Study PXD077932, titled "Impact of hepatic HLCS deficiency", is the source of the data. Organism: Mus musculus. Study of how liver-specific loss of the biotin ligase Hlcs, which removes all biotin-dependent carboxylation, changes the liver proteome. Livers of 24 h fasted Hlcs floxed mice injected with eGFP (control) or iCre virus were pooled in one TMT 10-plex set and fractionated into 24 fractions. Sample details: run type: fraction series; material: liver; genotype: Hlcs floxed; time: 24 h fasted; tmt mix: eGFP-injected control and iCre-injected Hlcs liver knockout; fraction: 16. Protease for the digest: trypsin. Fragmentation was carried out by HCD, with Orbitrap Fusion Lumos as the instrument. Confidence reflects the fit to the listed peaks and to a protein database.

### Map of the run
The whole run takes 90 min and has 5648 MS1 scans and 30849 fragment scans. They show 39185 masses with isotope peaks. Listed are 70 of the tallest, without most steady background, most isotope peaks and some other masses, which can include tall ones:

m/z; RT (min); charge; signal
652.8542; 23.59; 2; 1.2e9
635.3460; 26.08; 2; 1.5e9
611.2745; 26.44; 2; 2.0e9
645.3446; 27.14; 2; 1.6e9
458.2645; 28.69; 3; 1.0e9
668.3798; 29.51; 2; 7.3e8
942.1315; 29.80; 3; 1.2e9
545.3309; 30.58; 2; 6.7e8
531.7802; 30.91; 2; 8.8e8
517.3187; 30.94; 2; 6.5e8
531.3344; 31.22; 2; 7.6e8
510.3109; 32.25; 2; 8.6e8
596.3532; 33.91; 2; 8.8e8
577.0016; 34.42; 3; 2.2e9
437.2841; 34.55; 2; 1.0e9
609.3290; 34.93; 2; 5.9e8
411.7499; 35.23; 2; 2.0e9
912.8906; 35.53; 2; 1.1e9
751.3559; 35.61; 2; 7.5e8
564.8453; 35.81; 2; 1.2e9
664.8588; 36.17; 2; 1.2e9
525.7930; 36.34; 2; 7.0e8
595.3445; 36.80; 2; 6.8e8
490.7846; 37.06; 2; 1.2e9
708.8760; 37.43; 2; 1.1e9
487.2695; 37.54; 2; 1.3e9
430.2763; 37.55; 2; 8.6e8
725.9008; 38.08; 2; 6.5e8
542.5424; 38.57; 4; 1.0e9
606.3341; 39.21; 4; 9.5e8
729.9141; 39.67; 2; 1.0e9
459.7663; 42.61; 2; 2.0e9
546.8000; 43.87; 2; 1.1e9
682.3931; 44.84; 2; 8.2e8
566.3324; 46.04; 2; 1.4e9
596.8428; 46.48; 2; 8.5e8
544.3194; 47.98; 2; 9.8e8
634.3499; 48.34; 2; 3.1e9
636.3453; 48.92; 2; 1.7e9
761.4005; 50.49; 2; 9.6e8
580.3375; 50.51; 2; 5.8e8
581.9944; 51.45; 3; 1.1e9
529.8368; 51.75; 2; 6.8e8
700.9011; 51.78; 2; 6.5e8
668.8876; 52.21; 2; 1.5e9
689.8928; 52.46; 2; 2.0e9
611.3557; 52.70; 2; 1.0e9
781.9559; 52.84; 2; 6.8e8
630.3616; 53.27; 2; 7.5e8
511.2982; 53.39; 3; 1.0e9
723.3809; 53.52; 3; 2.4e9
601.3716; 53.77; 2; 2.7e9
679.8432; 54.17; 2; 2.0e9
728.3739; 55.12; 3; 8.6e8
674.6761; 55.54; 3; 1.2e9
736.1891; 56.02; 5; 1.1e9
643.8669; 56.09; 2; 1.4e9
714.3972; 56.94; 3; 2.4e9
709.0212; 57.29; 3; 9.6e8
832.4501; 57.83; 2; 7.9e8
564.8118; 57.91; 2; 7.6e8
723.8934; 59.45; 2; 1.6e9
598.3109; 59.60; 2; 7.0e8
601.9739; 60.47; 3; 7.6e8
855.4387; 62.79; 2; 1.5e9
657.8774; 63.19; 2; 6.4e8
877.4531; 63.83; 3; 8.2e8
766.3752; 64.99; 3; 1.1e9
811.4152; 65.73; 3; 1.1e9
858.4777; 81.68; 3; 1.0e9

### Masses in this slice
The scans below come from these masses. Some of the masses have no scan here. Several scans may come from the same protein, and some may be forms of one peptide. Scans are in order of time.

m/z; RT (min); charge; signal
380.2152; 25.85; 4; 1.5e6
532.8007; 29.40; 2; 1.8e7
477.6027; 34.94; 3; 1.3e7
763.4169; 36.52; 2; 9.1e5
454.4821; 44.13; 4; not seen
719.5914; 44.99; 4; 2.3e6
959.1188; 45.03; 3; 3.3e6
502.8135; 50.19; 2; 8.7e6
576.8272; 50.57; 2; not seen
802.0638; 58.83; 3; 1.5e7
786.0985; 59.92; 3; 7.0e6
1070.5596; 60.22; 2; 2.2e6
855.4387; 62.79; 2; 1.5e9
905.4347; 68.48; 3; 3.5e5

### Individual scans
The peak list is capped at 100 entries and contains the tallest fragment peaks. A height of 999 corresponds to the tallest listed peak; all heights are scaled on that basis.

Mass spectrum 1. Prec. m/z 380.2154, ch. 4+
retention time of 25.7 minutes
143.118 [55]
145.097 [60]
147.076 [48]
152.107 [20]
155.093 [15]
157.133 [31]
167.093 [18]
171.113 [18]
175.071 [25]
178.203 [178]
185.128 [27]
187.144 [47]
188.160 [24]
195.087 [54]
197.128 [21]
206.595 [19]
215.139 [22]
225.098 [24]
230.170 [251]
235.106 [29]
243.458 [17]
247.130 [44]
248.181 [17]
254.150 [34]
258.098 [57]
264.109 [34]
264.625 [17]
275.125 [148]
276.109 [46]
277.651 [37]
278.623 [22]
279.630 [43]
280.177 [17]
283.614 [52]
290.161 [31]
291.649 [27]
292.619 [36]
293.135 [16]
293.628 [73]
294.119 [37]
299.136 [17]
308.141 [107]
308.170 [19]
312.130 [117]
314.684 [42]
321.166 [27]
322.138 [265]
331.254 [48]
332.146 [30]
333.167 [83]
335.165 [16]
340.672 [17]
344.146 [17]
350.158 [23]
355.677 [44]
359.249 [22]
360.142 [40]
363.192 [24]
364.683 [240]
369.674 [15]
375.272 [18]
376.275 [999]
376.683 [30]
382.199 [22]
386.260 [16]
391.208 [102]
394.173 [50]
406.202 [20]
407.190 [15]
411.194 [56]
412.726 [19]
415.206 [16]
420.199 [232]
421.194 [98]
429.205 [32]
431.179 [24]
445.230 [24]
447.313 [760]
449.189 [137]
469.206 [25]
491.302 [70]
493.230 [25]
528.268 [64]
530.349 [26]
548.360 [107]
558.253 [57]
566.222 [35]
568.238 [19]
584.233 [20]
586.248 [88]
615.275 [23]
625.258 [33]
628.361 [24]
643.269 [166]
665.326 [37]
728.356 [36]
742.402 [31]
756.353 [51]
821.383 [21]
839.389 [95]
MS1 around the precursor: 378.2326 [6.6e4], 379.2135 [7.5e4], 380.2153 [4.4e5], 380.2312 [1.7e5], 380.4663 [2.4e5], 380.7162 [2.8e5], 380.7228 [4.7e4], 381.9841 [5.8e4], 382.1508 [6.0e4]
Annotation: 376.28 (y1 +K[+229.1629]), 447.31 (y2 +A), 548.36 (y3 +T), 175.07 (b2 +SS), 312.13 (b3 +H), 449.19 (b4 +H), 225.10 (b4++), 586.25 (b5 +H), 293.63 (b5++), 643.27 (b6 +G), 322.14 (b6++), 756.35 (b7 +L), 429.21 (b8++ +T), 359.25 (y1-NH3), 530.35 (y3-H2O), 294.12 (b3-H2O), 431.18 (b4-H2O), 568.24 (b5-H2O), 625.26 (b6-H2O), 369.67 (b7-H2O++), 839.39 (b8-H2O), 420.20 (b8-H2O++), 147.08 (a2), 421.19 (a4), 558.25 (a5), 615.28 (a6), 728.36 (a7), 143.12 (internal GL-CO), 167.09 (internal HG-CO), 171.11 (internal GL), 187.14 (internal LT-CO), 195.09 (internal HG), 197.13 (internal LT-H2O), 215.14 (internal LT), 247.13 (internal HH-CO), 275.13 (internal HH), 308.17 (internal HGL), 332.15 (internal HHG), 445.23 (internal HHGL), 469.21 (internal HHHG), 230.17 (tag ion)
Putative IDs:
1. SSHHHGLTITAK[+229.1629], firm
Source protein: Protein AMBP (Ambp, Q07456)

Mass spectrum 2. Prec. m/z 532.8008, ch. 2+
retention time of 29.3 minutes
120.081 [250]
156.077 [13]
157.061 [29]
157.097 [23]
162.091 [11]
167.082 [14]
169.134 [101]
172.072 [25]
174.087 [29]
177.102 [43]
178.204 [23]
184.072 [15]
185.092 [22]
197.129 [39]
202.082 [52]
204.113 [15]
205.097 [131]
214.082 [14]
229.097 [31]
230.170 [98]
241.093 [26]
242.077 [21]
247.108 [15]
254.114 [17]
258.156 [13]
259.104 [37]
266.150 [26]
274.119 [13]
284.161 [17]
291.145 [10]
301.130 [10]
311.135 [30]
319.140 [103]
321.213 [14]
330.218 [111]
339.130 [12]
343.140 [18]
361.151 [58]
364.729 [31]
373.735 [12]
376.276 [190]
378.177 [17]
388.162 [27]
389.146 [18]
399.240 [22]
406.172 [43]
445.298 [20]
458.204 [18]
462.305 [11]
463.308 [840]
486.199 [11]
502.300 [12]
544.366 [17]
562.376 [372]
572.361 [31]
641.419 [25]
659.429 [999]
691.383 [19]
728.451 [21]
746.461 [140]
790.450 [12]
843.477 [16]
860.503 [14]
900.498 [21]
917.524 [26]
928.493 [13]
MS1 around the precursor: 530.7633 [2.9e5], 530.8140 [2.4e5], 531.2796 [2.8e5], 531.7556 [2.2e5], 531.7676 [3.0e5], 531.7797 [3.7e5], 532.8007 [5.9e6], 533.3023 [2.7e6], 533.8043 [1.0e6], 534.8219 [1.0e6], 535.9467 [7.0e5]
Annotation: 376.28 (y1 +K[+229.1629]), 463.31 (y2 +S), 562.38 (y3 +V), 659.43 (y4 +P), 330.22 (y4++), 746.46 (y5 +S), 373.74 (y5++), 860.50 (y6 +N), 917.52 (y7 +G), 205.10 (b2 +FG), 319.14 (b3 +N), 406.17 (b4 +S), 445.30 (y2-H2O), 544.37 (y3-H2O), 641.42 (y4-H2O), 321.21 (y4-H2O++), 728.45 (y5-H2O), 364.73 (y5-H2O++), 843.48 (y6-NH3), 900.50 (y7-NH3), 301.13 (b3-H2O), 388.16 (b4-H2O), 389.15 (b4-NH3), 486.20 (b5-NH3), 177.10 (a2), 291.15 (a3), 378.18 (a4), 157.10 (internal SP-CO), 167.08 (internal SP-H2O), 169.13 (internal PV-CO), 172.07 (internal GN), 174.09 (internal NS-CO), 184.07 (internal NS-H2O), 185.09 (internal SP), 197.13 (internal PV), 202.08 (internal NS), 241.09 (internal GNS-H2O), 259.10 (internal GNS), 266.15 (internal SPV-H2O), 284.16 (internal SPV), 120.08 (imm(F)), 230.17 (tag ion)
Putative IDs:
1. FGNSPVSK[+229.1629], firm
Source protein: Apolipoprotein B-100 (Apob, E9Q414)

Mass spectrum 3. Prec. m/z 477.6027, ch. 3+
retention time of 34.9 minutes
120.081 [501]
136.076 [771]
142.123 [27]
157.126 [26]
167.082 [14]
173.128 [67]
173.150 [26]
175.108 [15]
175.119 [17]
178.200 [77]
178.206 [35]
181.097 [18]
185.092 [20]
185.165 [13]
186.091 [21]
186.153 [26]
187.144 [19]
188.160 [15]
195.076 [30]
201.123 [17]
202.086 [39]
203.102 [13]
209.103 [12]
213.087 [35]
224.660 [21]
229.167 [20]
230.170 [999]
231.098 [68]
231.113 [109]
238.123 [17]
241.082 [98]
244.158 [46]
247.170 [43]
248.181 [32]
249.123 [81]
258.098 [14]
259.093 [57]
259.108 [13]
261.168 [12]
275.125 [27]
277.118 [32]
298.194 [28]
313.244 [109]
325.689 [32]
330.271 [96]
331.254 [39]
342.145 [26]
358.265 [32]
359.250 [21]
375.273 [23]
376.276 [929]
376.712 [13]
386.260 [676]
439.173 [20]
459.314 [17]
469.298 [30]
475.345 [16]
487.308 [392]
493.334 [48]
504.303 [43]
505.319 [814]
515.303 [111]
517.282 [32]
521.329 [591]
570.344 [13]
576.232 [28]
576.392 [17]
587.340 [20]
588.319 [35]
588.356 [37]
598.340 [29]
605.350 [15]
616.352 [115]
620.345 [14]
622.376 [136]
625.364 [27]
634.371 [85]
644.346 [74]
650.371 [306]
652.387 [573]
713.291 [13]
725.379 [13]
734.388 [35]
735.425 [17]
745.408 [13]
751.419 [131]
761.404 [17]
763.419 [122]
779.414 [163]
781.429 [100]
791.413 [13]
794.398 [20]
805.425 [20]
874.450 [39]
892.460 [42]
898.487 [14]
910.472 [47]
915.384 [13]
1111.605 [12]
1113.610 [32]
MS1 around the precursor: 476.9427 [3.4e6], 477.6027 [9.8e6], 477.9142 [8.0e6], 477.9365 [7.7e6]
Annotation: 376.28 (y1 +K[+229.1629]), 505.32 (y2 +E), 652.39 (y3 +F), 781.43 (y4 +E), 910.47 (y5 +E), 634.37 (y6++ +K[+229.1629]), 521.33 (b2 +YK[+229.1629]), 261.17 (b2++), 650.37 (b3 +E), 325.69 (b3++), 779.41 (b4 +E), 358.27 (y1-H2O), 359.25 (y1-NH3), 487.31 (y2-H2O), 244.16 (y2-H2O++), 763.42 (y4-H2O), 892.46 (y5-H2O), 625.36 (y6-H2O++), 504.30 (b2-NH3), 761.40 (b4-H2O), 493.33 (a2), 622.38 (a3), 751.42 (a4), 231.10 (internal EE-CO), 241.08 (internal EE-H2O), 249.12 (internal EF-CO), 259.09 (internal EE), 259.11 (internal EF-H2O), 277.12 (internal EF), 598.34 (internal K[+229.1629]EE-H2O), 616.35 (internal K[+229.1629]EE), 120.08 (imm(F)), 136.08 (imm(Y)), 230.17 (tag ion)
Putative IDs:
1. YK[+229.1629]EEFEK[+229.1629], firm
Source protein: LIM and SH3 domain protein 1 (Lasp1, Q61792)

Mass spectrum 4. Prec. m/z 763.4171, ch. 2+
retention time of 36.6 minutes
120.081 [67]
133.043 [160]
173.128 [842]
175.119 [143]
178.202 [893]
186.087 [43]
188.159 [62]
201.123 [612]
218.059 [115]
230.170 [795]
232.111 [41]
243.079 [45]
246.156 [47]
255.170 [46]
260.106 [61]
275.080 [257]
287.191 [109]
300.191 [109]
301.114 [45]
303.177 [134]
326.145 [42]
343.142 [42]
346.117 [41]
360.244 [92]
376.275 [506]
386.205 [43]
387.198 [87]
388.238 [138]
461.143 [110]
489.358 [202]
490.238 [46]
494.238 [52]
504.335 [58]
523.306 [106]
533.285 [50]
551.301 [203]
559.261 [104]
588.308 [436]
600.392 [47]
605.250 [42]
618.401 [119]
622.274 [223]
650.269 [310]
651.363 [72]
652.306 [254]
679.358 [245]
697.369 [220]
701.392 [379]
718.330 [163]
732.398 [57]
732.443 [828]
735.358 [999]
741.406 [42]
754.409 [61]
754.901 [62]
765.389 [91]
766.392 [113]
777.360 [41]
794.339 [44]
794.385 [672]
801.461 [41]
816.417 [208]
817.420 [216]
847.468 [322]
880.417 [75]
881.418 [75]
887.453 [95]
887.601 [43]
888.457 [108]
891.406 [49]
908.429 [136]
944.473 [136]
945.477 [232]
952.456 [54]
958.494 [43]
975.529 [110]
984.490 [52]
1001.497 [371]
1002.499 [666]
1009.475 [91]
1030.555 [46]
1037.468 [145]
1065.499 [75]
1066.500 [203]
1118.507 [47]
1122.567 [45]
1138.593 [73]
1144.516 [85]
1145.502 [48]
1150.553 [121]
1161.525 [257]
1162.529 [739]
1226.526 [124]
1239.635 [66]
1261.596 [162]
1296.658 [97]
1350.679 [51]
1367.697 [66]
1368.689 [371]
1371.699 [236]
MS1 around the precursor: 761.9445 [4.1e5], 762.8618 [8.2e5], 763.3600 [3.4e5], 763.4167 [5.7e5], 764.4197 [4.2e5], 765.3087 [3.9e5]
Annotation: 376.28 (y1 +K[+229.1629]), 489.36 (y2 +L), 618.40 (y3 +E), 732.44 (y4 +N), 847.47 (y5 +N[+0.9840]), 975.53 (y6 +Q), 1138.59 (y7 +Y), 1239.64 (y8 +T), 287.19 (b1 +[+229.1629]-G), 388.24 (b2 +T), 551.30 (b3 +Y), 679.36 (b4 +Q), 794.39 (b5 +N[+0.9840]), 908.43 (b6 +N), 1037.47 (b7 +E), 1150.55 (b8 +L), 600.39 (y3-H2O), 958.49 (y6-NH3), 533.29 (b3-H2O), 777.36 (b5-NH3), 891.41 (b6-NH3), 360.24 (a2), 523.31 (a3), 651.36 (a4), 766.39 (a5), 1009.48 (a7), 1122.57 (a8), 754.41 (precursor-H2O++), 754.90 (precursor-NH3++), 230.17 (tag ion)
Putative IDs:
1. [+229.1629]-GTYQN[+0.9840]NELK[+229.1629], firm
Source protein: Apolipoprotein B-100 (Apob, E9Q414)

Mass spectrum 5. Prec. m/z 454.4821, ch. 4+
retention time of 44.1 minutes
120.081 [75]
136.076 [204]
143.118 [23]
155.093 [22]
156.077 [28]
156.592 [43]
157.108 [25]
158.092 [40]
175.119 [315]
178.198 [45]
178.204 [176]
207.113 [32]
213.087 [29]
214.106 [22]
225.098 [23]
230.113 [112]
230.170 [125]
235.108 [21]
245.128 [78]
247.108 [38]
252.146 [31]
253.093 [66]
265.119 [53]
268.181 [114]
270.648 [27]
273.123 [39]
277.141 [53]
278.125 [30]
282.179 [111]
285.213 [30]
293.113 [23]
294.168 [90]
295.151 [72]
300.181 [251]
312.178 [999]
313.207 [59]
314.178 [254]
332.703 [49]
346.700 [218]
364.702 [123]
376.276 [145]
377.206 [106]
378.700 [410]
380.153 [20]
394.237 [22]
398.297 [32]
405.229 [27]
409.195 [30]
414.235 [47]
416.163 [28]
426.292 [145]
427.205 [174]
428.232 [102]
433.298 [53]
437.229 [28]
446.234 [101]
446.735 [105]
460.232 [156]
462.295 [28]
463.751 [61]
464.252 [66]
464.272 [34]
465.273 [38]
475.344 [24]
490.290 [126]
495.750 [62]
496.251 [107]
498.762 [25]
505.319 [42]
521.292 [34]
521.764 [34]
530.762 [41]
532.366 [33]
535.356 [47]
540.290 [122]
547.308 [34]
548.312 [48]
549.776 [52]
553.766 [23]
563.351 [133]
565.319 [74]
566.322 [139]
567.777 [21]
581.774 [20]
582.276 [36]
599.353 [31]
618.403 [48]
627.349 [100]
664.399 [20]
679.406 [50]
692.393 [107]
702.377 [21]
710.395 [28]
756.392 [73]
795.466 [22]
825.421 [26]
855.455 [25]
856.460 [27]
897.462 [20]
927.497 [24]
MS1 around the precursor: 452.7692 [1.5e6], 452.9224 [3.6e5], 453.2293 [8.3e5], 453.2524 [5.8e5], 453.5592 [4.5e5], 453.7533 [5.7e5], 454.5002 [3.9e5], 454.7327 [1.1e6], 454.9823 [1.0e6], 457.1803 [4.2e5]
Annotation: 175.12 (y1 +R), 312.18 (y2 +H), 156.59 (y2++), 427.21 (y3 +D), 214.11 (y3++), 540.29 (y4 +L), 270.65 (y4++), 710.40 (y6 +GL), 825.42 (y7 +N[+0.9840]), 377.21 (b1 +[+229.1629]-M[+15.9949]), 490.29 (b2 +L), 627.35 (b3 +H), 314.18 (b3++), 756.39 (b4 +E), 378.70 (b4++), 460.23 (b5++ +Y), 495.75 (b6++ +A), 581.77 (b8++ +N[+0.9840]G), 157.11 (y1-H2O), 158.09 (y1-NH3), 294.17 (y2-H2O), 295.15 (y2-NH3), 409.20 (y3-H2O), 426.29 (b2-CH4SO), 563.35 (b3-CH4SO), 692.39 (b4-CH4SO), 855.46 (b5-CH4SO), 462.30 (a2), 599.35 (a3), 207.11 (internal YA-CO), 225.10 (internal DH-CO), 235.11 (internal YA), 253.09 (internal DH), 265.12 (internal EY-CO), 293.11 (internal EY), 136.08 (imm(Y)), 230.17 (tag ion), 856.46 (b5-CH4SO M+1)
Putative IDs:
1. [+229.1629]-M[+15.9949]LHEYAN[+0.9840]GLLDHR, firm
Source protein: Apolipoprotein B-100 (Apob, E9Q414)

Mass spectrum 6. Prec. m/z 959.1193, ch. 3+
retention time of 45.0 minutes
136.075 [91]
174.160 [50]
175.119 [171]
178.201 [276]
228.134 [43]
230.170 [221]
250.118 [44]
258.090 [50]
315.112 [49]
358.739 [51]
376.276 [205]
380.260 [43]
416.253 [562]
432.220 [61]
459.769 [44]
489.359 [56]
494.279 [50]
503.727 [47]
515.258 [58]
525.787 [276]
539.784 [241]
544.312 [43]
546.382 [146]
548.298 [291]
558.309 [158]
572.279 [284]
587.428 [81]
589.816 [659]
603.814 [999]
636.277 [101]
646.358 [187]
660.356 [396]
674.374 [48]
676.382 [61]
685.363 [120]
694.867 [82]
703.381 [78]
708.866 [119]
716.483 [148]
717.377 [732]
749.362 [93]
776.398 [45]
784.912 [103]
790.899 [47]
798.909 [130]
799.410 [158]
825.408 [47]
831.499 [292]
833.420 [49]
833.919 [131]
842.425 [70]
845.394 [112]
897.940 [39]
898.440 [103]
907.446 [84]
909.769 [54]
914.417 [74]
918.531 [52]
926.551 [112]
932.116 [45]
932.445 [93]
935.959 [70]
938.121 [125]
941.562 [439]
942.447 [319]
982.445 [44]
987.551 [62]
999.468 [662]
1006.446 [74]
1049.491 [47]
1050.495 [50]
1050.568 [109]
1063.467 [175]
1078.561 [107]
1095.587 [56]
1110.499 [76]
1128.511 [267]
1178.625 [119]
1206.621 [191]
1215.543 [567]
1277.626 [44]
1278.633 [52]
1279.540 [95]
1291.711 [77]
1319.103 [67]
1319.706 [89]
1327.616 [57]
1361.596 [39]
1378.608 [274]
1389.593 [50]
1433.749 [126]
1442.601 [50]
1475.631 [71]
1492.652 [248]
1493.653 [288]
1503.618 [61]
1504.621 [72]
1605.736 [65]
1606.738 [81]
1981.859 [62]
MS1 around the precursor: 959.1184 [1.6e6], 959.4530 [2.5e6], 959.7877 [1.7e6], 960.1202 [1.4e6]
Annotation: 175.12 (y1 +R), 432.22 (y3 +QE), 636.28 (y5 +GM[+15.9949]), 749.36 (y6 +L), 1006.45 (y8 +PC[+57.0215]), 503.73 (y8++), 1063.47 (y9 +G), 1279.54 (y11 +SE), 1442.60 (y12 +Y), 587.43 (b1 +[+229.1629]-K[+229.1629]), 358.74 (b2++ +E), 831.50 (b3 +D), 416.25 (b3++), 918.53 (b4 +S), 459.77 (b4++), 1078.56 (b5 +C[+57.0215]), 539.78 (b5++), 1206.62 (b6 +Q), 603.81 (b6++), 1319.71 (b7 +L), 660.36 (b7++), 1433.75 (b8 +N), 717.38 (b8++), 798.91 (b9++ +Y), 842.43 (b10++ +S), 515.26 (y4-CH4SO), 572.28 (y5-CH4SO), 685.36 (y6-CH4SO), 845.39 (y7-CH4SO), 942.45 (y8-CH4SO), 999.47 (y9-CH4SO), 1128.51 (y10-CH4SO), 1215.54 (y11-CH4SO), 1378.61 (y12-CH4SO), 1492.65 (y13-CH4SO), 1605.74 (y14-CH4SO), 708.87 (b8-NH3++), 833.42 (b10-H2O++), 833.92 (b10-NH3++), 897.94 (b11-H2O++), 898.44 (b11-NH3++), 1050.57 (a5), 1178.63 (a6), 1291.71 (a7), 315.11 (internal GPC[+57.0215]), 136.08 (imm(Y)), 230.17 (tag ion), 799.41 (b9++ M+1), 1493.65 (y13-CH4SO M+1), 1606.74 (y14-CH4SO M+1)
Putative IDs:
1. [+229.1629]-K[+229.1629]EDSC[+57.0215]QLNYSEGPC[+57.0215]LGM[+15.9949]QER, firm
Source protein: Protein AMBP (Ambp, Q07456)

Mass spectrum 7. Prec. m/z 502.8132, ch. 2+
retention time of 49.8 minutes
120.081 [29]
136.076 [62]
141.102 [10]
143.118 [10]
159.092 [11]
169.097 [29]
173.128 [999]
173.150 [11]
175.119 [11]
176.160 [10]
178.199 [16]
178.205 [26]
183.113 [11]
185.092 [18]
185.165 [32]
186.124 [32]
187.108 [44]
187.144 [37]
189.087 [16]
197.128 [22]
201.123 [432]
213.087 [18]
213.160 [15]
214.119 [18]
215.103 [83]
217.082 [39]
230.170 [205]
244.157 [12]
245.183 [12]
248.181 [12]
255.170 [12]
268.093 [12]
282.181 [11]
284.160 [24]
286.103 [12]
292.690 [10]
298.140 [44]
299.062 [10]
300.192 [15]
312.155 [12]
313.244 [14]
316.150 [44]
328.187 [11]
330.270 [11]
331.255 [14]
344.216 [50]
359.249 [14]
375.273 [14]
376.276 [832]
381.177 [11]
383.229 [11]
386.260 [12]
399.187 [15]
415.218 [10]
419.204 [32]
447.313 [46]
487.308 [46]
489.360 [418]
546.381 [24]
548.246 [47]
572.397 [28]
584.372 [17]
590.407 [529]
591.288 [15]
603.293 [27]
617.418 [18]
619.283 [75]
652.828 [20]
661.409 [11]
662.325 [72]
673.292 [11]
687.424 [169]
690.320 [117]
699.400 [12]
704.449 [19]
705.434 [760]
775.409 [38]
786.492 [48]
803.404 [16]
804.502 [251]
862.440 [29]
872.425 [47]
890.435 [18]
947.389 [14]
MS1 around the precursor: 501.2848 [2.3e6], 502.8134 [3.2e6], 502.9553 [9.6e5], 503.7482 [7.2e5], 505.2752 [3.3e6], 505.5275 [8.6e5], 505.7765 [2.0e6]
Annotation: 376.28 (y1 +K[+229.1629]), 489.36 (y2 +L), 590.41 (y3 +T), 705.43 (y4 +D), 804.50 (y5 +V), 201.12 (b2 +SL), 300.19 (b3 +V), 415.22 (b4 +D), 359.25 (y1-NH3), 572.40 (y3-H2O), 687.42 (y4-H2O), 344.22 (y4-H2O++), 786.49 (y5-H2O), 183.11 (b2-H2O), 282.18 (b3-H2O), 173.13 (a2), 185.17 (internal LV-CO), 187.11 (internal VD-CO), 189.09 (internal DT-CO), 213.16 (internal LV), 215.10 (internal VD), 217.08 (internal DT), 298.14 (internal VDT-H2O), 316.15 (internal VDT), 328.19 (internal LVD), 230.17 (tag ion)
Putative IDs:
1. SLVDTLK[+229.1629], good
Source protein: Apolipoprotein B-100 (Apob, E9Q414) (or a close relative)

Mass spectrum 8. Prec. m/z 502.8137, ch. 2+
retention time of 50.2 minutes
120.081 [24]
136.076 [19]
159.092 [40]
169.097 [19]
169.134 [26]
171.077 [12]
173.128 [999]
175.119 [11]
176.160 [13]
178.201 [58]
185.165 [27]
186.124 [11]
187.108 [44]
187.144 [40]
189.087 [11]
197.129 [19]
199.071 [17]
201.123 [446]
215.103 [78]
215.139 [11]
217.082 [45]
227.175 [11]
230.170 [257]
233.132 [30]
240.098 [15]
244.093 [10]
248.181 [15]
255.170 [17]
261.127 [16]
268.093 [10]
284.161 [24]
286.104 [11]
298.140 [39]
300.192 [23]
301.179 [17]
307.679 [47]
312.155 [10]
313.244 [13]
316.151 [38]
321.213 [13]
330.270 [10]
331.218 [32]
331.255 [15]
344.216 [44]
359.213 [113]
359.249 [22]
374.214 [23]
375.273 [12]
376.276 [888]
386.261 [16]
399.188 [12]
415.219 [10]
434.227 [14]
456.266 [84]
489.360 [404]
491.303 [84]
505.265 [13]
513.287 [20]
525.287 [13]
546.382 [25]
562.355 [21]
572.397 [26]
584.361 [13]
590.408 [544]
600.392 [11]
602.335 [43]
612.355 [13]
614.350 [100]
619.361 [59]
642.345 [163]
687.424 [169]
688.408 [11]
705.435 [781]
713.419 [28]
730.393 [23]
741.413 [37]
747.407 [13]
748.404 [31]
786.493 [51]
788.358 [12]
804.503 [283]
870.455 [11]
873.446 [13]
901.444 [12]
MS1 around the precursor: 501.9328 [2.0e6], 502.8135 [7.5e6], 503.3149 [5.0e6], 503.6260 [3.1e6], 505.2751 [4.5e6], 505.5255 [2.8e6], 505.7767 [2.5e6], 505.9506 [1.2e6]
Same precursor as scan 7 and at about the same time. The peaks in common include scan 7's b2, b3, b4, y1, y2, y3, y4 and y5.
Annotation: 376.28 (y1 +K[+229.1629]), 489.36 (y2 +L), 590.41 (y3 +T), 705.44 (y4 +D), 804.50 (y5 +V), 201.12 (b2 +SL), 300.19 (b3 +V), 415.22 (b4 +D), 359.25 (y1-NH3), 572.40 (y3-H2O), 687.42 (y4-H2O), 688.41 (y4-NH3), 344.22 (y4-H2O++), 786.49 (y5-H2O), 173.13 (a2), 187.11 (internal VD-CO), 187.14 (internal TL-CO), 189.09 (internal DT-CO), 197.13 (internal TL-H2O), 199.07 (internal DT-H2O), 215.10 (internal VD), 215.14 (internal TL), 217.08 (internal DT), 298.14 (internal VDT-H2O), 316.15 (internal VDT), 230.17 (tag ion)
Putative IDs:
1. SLVDTLK[+229.1629], good
Source protein: Apolipoprotein B-100 (Apob, E9Q414) (or a close relative)

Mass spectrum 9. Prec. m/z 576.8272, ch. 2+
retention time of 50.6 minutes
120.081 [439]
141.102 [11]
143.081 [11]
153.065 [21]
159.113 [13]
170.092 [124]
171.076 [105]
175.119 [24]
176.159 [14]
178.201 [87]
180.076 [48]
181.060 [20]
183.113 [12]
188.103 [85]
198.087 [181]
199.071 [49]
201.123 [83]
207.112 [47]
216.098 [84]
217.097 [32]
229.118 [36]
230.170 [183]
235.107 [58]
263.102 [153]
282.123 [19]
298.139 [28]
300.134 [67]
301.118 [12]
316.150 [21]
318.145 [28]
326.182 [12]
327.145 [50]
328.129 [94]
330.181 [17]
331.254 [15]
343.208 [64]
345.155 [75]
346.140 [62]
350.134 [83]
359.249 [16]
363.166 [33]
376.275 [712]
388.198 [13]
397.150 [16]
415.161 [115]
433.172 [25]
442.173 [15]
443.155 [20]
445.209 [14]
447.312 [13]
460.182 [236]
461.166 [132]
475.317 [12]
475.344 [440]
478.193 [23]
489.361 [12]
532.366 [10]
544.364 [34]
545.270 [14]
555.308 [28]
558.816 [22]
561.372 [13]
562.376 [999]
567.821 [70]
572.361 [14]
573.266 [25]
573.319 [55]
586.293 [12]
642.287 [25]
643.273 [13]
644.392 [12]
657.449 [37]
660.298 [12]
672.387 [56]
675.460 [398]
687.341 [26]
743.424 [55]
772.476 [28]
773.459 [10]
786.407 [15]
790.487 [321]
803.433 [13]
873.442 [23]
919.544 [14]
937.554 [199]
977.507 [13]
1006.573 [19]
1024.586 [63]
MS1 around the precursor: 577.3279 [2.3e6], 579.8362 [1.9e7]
Annotation: 376.28 (y1 +K[+229.1629]), 475.34 (y2 +V), 562.38 (y3 +S), 675.46 (y4 +L), 790.49 (y5 +D), 937.55 (y6 +F), 1024.59 (y7 +S), 216.10 (b2 +QS), 363.17 (b3 +F), 478.19 (b4 +D), 359.25 (y1-NH3), 544.36 (y3-H2O), 657.45 (y4-H2O), 772.48 (y5-H2O), 773.46 (y5-NH3), 919.54 (y6-H2O), 1006.57 (y7-H2O), 198.09 (b2-H2O), 199.07 (b2-NH3), 345.16 (b3-H2O), 346.14 (b3-NH3), 460.18 (b4-H2O), 461.17 (b4-NH3), 573.27 (b5-H2O), 660.30 (b6-H2O), 188.10 (a2), 567.82 (precursor-H2O++), 183.11 (internal LS-H2O), 201.12 (internal LS), 207.11 (internal SF-CO), 217.10 (internal SF-H2O), 229.12 (internal DL), 235.11 (internal SF), 263.10 (internal FD), 298.14 (internal DLS-H2O), 316.15 (internal DLS), 350.13 (internal SFD), 120.08 (imm(F)), 230.17 (tag ion)
Putative IDs:
1. QSFDLSVK[+229.1629], firm
Source protein: Apolipoprotein B-100 (Apob, E9Q414)

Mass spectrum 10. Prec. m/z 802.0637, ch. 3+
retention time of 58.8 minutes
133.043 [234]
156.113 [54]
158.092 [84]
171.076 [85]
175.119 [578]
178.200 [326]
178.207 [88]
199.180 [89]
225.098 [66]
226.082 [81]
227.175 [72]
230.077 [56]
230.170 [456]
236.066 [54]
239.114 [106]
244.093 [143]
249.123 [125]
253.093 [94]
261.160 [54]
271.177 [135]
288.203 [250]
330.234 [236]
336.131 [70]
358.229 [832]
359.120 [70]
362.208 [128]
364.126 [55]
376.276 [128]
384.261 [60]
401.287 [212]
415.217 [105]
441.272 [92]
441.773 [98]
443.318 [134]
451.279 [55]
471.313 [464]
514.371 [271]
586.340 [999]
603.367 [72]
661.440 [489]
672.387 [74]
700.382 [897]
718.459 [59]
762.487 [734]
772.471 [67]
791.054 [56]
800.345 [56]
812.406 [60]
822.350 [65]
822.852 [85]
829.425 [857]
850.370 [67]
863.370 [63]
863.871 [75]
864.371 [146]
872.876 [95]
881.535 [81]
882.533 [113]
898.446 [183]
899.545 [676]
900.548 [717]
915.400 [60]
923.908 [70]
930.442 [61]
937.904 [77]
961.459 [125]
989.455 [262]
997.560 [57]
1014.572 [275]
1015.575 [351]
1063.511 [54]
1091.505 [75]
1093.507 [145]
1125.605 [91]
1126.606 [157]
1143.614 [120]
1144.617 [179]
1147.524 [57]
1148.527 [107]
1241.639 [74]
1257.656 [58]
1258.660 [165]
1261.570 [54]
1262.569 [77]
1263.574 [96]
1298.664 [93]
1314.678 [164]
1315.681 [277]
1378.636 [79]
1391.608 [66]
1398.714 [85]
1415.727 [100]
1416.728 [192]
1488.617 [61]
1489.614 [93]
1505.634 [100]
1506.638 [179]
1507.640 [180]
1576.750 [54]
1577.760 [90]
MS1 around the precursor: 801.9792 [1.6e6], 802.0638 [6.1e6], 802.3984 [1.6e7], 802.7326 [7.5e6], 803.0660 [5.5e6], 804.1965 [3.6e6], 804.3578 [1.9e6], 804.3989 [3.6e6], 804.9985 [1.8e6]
Annotation: 175.12 (y1 +R), 288.20 (y2 +L), 401.29 (y3 +I), 514.37 (y4 +L), 661.44 (y5 +F), 762.49 (y6 +T), 899.55 (y7 +H), 1014.57 (y8 +D), 1143.61 (y9 +E), 1257.66 (y10 +N), 1314.68 (y11 +G), 1415.73 (y12 +T), 358.23 (b1 +[+229.1629]-Q), 471.31 (b2 +I), 586.34 (b3 +D), 700.38 (b4 +N), 829.43 (b5 +E), 989.46 (b6 +C[+57.0215]), 1147.52 (b8 +TG), 1261.57 (b9 +N), 1505.63 (b11 +ED), 158.09 (y1-NH3), 271.18 (y2-NH3), 384.26 (y3-NH3), 881.54 (y7-H2O), 441.27 (y7-H2O++), 1125.61 (y9-H2O), 812.41 (b5-NH3), 1488.62 (b11-NH3), 863.37 (b13-H2O++), 330.23 (a1), 443.32 (a2), 672.39 (a4), 961.46 (a6), 199.18 (internal LI-CO), 225.10 (internal DH-CO), 226.08 (internal NE-H2O), 227.18 (internal LI), 230.08 (internal DN), 239.11 (internal HT), 244.09 (internal NE), 249.12 (internal TF), 253.09 (internal DH), 261.16 (internal FL), 359.12 (internal DNE), 362.21 (internal TFL), 133.04 (imm(C(cam))), 230.17 (tag ion), 441.77 (y7-H2O++ M+1), 863.87 (b13-H2O++ M+1), 864.37 (b13-H2O++ M+2), 900.55 (y7 M+1), 1015.58 (y8 M+1), 1262.57 (b9 M+1), 1263.57 (b9 M+2), 1489.61 (b11-NH3 M+1), 1506.64 (b11 M+1), 1507.64 (b11 M+2)
Putative IDs:
1. [+229.1629]-QIDNEC[+57.0215]TGNEDHTFLILR, firm
Source protein: Apolipoprotein B-100 (Apob, E9Q414)

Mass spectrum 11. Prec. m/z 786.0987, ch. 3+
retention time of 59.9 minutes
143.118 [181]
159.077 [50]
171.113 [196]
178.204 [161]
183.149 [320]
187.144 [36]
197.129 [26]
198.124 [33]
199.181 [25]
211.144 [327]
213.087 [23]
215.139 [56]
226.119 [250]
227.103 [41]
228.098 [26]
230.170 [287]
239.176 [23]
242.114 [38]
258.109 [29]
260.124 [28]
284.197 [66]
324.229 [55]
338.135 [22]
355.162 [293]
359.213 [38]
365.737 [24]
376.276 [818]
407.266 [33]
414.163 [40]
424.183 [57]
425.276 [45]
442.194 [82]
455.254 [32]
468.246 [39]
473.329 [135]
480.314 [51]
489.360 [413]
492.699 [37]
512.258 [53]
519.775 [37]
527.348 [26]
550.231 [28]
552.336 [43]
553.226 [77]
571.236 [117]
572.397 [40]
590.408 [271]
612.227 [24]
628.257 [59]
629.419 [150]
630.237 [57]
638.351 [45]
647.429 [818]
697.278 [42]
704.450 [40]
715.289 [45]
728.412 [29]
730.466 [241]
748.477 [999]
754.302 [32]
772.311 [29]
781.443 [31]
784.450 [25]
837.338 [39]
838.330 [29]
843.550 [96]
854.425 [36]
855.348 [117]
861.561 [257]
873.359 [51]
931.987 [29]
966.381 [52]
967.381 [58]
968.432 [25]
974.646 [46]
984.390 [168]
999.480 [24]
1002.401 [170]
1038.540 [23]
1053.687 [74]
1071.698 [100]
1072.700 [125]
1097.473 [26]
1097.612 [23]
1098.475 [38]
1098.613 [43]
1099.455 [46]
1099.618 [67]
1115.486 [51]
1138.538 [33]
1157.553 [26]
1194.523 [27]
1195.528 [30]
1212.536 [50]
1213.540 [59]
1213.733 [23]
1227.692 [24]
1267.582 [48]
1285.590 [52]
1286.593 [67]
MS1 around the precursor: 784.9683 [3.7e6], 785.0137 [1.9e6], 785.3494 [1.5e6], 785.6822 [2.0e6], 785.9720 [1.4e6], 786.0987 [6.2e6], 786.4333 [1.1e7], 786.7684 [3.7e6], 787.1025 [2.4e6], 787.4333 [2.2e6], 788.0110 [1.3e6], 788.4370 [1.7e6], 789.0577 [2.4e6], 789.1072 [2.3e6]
Annotation: 376.28 (y1 +K[+229.1629]), 489.36 (y2 +L), 590.41 (y3 +T), 647.43 (y4 +G), 748.48 (y5 +T), 861.56 (y6 +I), 974.65 (y7 +L), 1071.70 (y8 +P), 171.11 (b2 +AV), 284.20 (b3 +L), 638.35 (b6 +PQE), 854.43 (b8 +SE), 1285.59 (b13), 572.40 (y3-H2O), 629.42 (y4-H2O), 730.47 (y5-H2O), 365.74 (y5-H2O++), 843.55 (y6-H2O), 1053.69 (y8-H2O), 527.35 (y8-H2O++), 1138.54 (b12-H2O), 1267.58 (b13-H2O), 143.12 (a2), 159.08 (internal GT), 183.15 (internal LP-CO), 187.14 (internal IT-CO), 197.13 (internal IT-H2O), 198.12 (internal PQ-CO), 211.14 (internal LP), 215.14 (internal IT), 226.12 (internal PQ), 227.10 (internal EP), 242.11 (internal TGT-H2O), 258.11 (internal QE), 260.12 (internal TGT), 324.23 (internal PLI), 355.16 (internal PQE), 425.28 (internal PLIT), 442.19 (internal PQES), 468.25 (internal LPQE), 571.24 (internal PQESE), 628.26 (internal PQESEG), 230.17 (tag ion), 1072.70 (y8 M+1), 1286.59 (b13 M+1)
Putative IDs:
1. AVLPQESEGSGTEPLITGTLK[+229.1629], firm
Source protein: Protein AMBP (Ambp, Q07456)

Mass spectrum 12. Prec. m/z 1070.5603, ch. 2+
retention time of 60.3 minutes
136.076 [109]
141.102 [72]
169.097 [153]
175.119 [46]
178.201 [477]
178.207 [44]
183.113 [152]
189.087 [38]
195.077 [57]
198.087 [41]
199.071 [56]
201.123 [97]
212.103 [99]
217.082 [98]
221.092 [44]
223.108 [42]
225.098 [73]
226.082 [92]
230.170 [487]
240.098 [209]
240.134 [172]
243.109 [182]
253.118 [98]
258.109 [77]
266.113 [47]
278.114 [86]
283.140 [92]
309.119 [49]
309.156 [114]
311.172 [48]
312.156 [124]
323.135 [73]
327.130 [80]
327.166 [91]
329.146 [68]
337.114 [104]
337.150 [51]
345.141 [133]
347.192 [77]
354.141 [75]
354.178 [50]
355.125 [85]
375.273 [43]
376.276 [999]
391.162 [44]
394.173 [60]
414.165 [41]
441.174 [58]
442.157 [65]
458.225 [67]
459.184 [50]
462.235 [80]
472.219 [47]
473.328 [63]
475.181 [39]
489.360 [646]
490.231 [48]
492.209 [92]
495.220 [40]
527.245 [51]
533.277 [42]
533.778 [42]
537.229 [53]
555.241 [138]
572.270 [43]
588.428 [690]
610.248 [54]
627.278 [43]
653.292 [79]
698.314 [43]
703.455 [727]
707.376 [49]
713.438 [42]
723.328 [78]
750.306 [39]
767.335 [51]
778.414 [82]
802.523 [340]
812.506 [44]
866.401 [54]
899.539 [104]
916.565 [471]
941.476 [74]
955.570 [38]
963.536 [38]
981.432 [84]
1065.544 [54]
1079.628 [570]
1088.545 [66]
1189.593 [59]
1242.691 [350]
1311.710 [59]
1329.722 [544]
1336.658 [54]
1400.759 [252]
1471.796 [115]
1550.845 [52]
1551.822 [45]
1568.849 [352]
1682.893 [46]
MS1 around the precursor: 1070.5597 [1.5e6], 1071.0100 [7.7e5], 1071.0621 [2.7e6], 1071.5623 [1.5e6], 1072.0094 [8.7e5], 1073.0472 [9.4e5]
Annotation: 376.28 (y1 +K[+229.1629]), 489.36 (y2 +L), 588.43 (y3 +V), 703.46 (y4 +D), 802.52 (y5 +V), 916.57 (y6 +N), 1079.63 (y7 +Y), 1242.69 (y8 +Y), 1329.72 (y9 +S), 1400.76 (y10 +A), 1471.80 (y11 +A), 1568.85 (y12 +P), 1682.89 (y13 +N), 201.12 (b2 +LS), 458.23 (b4 +EQ), 572.27 (b5 +N), 899.54 (y6-NH3), 1311.71 (y9-H2O), 1550.85 (y12-H2O), 1551.82 (y12-NH3), 183.11 (b2-H2O), 312.16 (b3-H2O), 555.24 (b5-NH3), 723.33 (b7-NH3), 141.10 (internal PA-CO), 169.10 (internal PA), 189.09 (internal SE-CO), 199.07 (internal SE-H2O), 212.10 (internal NP), 217.08 (internal SE), 240.10 (internal EQ-H2O), 240.13 (internal PAA), 243.11 (internal QN), 258.11 (internal EQ), 278.11 (internal YN), 283.14 (internal NPA), 327.13 (internal SEQ-H2O), 327.17 (internal PAAS), 329.15 (internal NVD), 345.14 (internal SEQ), 354.18 (internal NPAA), 414.17 (internal SYY), 441.17 (internal YYN), 459.18 (internal SEQN), 490.23 (internal PAASY), 492.21 (internal YNVD), 653.29 (internal PAASYY), 136.08 (imm(Y)), 230.17 (tag ion)
Putative IDs:
1. LSEQNPAASYYNVDVLK[+229.1629], firm
Source protein: F-BAR domain only protein 2 (Fcho2, Q3UQN2)

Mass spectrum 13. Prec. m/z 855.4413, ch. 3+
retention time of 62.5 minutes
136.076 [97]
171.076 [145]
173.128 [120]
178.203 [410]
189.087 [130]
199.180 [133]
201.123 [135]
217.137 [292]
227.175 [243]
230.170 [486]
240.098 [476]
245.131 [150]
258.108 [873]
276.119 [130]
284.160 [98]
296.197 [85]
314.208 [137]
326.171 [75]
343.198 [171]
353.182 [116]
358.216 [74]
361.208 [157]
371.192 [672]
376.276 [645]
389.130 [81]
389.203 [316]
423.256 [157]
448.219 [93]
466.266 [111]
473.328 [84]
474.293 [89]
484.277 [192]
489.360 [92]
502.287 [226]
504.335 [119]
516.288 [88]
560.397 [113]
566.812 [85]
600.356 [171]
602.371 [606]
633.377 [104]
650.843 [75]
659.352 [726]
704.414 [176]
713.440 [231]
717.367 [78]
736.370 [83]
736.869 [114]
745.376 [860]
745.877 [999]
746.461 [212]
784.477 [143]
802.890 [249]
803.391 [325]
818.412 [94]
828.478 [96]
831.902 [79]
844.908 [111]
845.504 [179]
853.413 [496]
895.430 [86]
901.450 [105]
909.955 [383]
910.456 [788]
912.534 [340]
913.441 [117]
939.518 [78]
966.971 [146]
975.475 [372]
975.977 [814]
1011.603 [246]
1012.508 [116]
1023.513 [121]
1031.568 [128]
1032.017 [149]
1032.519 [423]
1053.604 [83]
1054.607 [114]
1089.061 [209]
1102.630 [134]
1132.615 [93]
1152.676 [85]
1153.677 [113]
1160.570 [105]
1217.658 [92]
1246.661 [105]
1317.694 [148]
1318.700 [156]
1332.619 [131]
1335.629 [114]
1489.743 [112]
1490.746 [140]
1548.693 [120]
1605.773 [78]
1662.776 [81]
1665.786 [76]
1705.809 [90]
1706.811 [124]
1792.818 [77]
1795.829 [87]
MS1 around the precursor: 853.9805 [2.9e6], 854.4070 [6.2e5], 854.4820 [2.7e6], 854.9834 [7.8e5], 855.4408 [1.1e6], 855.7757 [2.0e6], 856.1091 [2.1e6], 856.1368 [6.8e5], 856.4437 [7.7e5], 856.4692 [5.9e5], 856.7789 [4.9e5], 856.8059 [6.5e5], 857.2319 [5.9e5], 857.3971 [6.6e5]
Annotation: 376.28 (y1 +K[+229.1629]), 602.37 (y3 +PE), 845.50 (y5 +SR), 423.26 (y5++), 1031.57 (y7 +GE), 516.29 (y7++), 1132.62 (y8 +T), 566.81 (y8++), 1246.66 (y9 +N), 1317.69 (y10 +A), 659.35 (y10++), 1489.74 (y12 +GD), 745.38 (y12++), 802.89 (y13++ +D), 1705.81 (y14 +T), 853.41 (y14++), 909.96 (y15++ +L), 975.48 (y16++ +M), 1032.02 (y17++ +I), 189.09 (b2 +ST), 276.12 (b3 +S), 389.20 (b4 +I), 502.29 (b5 +I), 828.48 (y5-NH3), 650.84 (y10-NH3++), 736.37 (y12-H2O++), 736.87 (y12-NH3++), 901.45 (y15-NH3++), 966.97 (y16-NH3++), 1023.51 (y17-NH3++), 171.08 (b2-H2O), 258.11 (b3-H2O), 371.19 (b4-H2O), 484.28 (b5-H2O), 361.21 (a4), 474.29 (a5), 173.13 (internal SI-CO), 199.18 (internal II-CO), 201.12 (internal SI), 217.14 (internal IM-CO), 227.18 (internal II), 245.13 (internal IM), 296.20 (internal SII-H2O), 314.21 (internal SII), 358.22 (internal IIM), 389.13 (internal TDGD), 230.17 (tag ion), 745.88 (y12++ M+1), 803.39 (y13++ M+1), 910.46 (y15++ M+1), 975.98 (y16++ M+1), 1318.70 (y10 M+1), 1490.75 (y12 M+1), 1706.81 (y14 M+1)
Putative IDs:
1. STSIIIMLTDGDANTGESRPEK[+229.1629], firm
Source protein: Inter-alpha-trypsin inhibitor heavy chain H3 (Itih3, Q61704)

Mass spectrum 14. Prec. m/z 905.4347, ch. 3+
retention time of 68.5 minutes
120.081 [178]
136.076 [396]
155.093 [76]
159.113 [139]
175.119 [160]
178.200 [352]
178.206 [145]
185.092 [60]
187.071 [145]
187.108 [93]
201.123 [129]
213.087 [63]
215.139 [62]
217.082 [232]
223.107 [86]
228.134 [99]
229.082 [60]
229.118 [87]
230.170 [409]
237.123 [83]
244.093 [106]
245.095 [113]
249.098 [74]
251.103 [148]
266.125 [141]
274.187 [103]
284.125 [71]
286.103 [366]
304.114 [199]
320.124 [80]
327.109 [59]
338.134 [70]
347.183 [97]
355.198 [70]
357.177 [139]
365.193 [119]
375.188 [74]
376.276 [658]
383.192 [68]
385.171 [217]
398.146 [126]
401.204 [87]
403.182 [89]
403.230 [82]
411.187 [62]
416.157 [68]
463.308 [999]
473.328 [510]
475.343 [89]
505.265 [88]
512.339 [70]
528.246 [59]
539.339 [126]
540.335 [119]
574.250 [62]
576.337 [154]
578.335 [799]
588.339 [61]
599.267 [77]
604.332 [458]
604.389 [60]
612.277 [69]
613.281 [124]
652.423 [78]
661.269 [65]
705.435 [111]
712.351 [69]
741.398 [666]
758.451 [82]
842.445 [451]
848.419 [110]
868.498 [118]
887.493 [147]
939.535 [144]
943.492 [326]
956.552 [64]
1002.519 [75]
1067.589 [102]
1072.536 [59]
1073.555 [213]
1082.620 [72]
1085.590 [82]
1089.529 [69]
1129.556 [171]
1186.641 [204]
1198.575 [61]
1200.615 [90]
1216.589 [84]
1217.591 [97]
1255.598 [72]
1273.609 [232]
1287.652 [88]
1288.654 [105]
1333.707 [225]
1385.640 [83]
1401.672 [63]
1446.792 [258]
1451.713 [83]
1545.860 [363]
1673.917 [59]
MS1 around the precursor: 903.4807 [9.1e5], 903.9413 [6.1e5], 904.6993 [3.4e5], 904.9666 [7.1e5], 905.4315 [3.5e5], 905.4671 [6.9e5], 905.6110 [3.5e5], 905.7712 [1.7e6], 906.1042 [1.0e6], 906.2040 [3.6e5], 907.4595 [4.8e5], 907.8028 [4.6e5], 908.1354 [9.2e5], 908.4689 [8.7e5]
Annotation: 376.28 (y1 +K[+229.1629]), 463.31 (y2 +S), 578.34 (y3 +D), 741.40 (y4 +Y), 842.45 (y5 +T), 943.49 (y6 +T), 1072.54 (y7 +E), 1129.56 (y8 +G), 1216.59 (y9 +S), 1273.61 (y10 +G), 1401.67 (y11 +Q), 217.08 (b2 +TD), 304.11 (b3 +S), 403.18 (b4 +V), 1198.58 (y9-H2O), 1255.60 (y10-H2O), 286.10 (b3-H2O), 385.17 (b4-H2O), 599.27 (b6-H2O), 712.35 (b7-H2O), 375.19 (a4), 159.11 (internal SV-CO), 187.07 (internal GE), 187.11 (internal SV), 201.12 (internal DL-CO), 223.11 (internal SY-CO), 228.13 (internal VQ), 229.12 (internal DL), 251.10 (internal SY), 320.12 (internal SYS-H2O), 338.13 (internal SYS), 401.20 (internal DSVV), 120.08 (imm(F)), 136.08 (imm(Y)), 230.17 (tag ion), 1217.59 (y9 M+1)
Putative IDs:
1. TDSVVDLFSYSVQGSGETTYDSK[+229.1629], firm
Source protein: Apolipoprotein B-100 (Apob, E9Q414)

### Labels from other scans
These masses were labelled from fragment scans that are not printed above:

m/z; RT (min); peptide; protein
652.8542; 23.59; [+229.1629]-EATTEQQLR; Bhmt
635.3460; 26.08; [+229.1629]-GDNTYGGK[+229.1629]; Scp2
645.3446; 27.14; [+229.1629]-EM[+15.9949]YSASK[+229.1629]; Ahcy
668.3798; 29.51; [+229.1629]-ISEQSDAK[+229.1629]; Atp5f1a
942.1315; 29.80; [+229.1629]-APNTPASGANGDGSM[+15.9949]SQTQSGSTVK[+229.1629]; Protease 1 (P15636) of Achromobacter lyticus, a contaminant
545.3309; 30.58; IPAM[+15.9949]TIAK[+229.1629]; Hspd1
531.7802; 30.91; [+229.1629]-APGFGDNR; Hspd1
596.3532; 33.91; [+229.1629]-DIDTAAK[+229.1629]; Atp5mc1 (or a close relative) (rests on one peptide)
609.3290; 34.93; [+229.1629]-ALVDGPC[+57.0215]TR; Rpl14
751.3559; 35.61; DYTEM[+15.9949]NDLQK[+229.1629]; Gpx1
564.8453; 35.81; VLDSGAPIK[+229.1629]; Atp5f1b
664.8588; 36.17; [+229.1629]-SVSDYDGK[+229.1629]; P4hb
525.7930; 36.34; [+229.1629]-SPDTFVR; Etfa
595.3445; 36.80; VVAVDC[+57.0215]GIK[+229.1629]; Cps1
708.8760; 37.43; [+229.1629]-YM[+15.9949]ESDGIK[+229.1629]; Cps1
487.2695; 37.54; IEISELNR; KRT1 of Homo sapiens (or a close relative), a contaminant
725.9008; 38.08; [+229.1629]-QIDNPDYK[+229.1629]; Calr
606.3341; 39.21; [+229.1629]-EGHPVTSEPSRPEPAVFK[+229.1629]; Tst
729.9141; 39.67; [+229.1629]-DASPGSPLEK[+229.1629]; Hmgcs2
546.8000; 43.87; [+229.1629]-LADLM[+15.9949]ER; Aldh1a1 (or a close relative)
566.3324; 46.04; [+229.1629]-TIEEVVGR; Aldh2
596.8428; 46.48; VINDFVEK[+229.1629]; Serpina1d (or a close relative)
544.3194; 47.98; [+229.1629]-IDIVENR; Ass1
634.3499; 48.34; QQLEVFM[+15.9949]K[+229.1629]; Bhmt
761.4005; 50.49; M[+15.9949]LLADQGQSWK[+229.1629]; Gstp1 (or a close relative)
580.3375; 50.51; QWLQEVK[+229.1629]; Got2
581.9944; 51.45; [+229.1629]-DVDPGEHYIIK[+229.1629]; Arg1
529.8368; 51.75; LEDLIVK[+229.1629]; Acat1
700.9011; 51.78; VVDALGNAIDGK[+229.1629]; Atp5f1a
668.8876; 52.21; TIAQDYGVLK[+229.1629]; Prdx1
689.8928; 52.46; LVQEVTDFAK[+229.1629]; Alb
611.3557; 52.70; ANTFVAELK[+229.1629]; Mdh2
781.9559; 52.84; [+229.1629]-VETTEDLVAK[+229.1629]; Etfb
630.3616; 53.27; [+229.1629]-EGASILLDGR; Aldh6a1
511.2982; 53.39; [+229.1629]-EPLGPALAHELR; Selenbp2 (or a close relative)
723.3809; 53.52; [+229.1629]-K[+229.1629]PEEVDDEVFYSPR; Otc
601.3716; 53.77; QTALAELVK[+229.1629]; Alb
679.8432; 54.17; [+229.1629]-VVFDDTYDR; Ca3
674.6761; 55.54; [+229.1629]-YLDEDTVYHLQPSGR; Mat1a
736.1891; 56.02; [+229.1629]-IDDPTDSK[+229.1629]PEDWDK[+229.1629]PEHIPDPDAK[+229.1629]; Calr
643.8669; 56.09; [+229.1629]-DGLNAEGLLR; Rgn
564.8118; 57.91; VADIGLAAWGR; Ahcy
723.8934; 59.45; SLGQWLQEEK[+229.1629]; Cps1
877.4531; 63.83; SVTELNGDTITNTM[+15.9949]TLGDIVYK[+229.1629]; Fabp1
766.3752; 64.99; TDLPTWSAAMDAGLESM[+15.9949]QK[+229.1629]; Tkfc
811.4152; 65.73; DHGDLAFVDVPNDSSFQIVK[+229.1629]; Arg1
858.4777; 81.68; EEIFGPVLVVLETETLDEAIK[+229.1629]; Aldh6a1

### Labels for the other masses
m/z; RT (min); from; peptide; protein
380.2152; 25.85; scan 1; SSHHHGLTITAK[+229.1629]; Ambp
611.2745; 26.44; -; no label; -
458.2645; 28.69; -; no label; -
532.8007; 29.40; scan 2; FGNSPVSK[+229.1629]; Apob
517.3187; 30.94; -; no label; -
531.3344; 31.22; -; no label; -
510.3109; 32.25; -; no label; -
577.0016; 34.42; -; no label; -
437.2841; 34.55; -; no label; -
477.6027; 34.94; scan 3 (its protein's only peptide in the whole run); YK[+229.1629]EEFEK[+229.1629]; Lasp1 (rests on one peptide)
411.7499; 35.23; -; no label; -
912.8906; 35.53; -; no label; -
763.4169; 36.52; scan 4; [+229.1629]-GTYQN[+0.9840]NELK[+229.1629]; Apob
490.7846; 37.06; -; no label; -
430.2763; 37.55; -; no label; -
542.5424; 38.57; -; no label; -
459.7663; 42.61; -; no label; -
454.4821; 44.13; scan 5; [+229.1629]-M[+15.9949]LHEYAN[+0.9840]GLLDHR; Apob
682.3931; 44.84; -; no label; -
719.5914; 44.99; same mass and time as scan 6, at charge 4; [+229.1629]-K[+229.1629]EDSC[+57.0215]QLNYSEGPC[+57.0215]LGM[+15.9949]QER; Ambp
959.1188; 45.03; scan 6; [+229.1629]-K[+229.1629]EDSC[+57.0215]QLNYSEGPC[+57.0215]LGM[+15.9949]QER; Ambp
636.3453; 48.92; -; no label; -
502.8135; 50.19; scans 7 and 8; SLVDTLK[+229.1629]; Apob (or a close relative)
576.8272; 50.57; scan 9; QSFDLSVK[+229.1629]; Apob
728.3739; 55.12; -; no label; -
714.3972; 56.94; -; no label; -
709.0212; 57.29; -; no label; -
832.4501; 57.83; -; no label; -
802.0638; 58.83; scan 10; [+229.1629]-QIDNEC[+57.0215]TGNEDHTFLILR; Apob
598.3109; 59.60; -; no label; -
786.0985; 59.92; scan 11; AVLPQESEGSGTEPLITGTLK[+229.1629]; Ambp
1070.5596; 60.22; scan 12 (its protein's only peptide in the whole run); LSEQNPAASYYNVDVLK[+229.1629]; Fcho2 (rests on one peptide)
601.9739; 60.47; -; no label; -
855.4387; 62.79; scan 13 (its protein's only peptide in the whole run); STSIIIMLTDGDANTGESRPEK[+229.1629]; Itih3 (rests on one peptide)
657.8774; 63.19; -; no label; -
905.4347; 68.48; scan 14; TDSVVDLFSYSVQGSGETTYDSK[+229.1629]; Apob

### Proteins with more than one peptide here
- Scans 1, 6 and 11: 3 peptides of Protein AMBP (Ambp, Q07456). These scans cover residues 137-148 and 205-245 of its 349 residues.
- Scans 2, 4, 5, 7, 8, 9, 10 and 14: 7 peptides of Apolipoprotein B-100 (Apob, E9Q414). These scans cover residues 473-490, 1028-1034, 1203-1215, 1393-1415, 1443-1450, 1829-1837 and 3161-3168 of its 4505 residues. 1 of the peptides could also come from a close relative.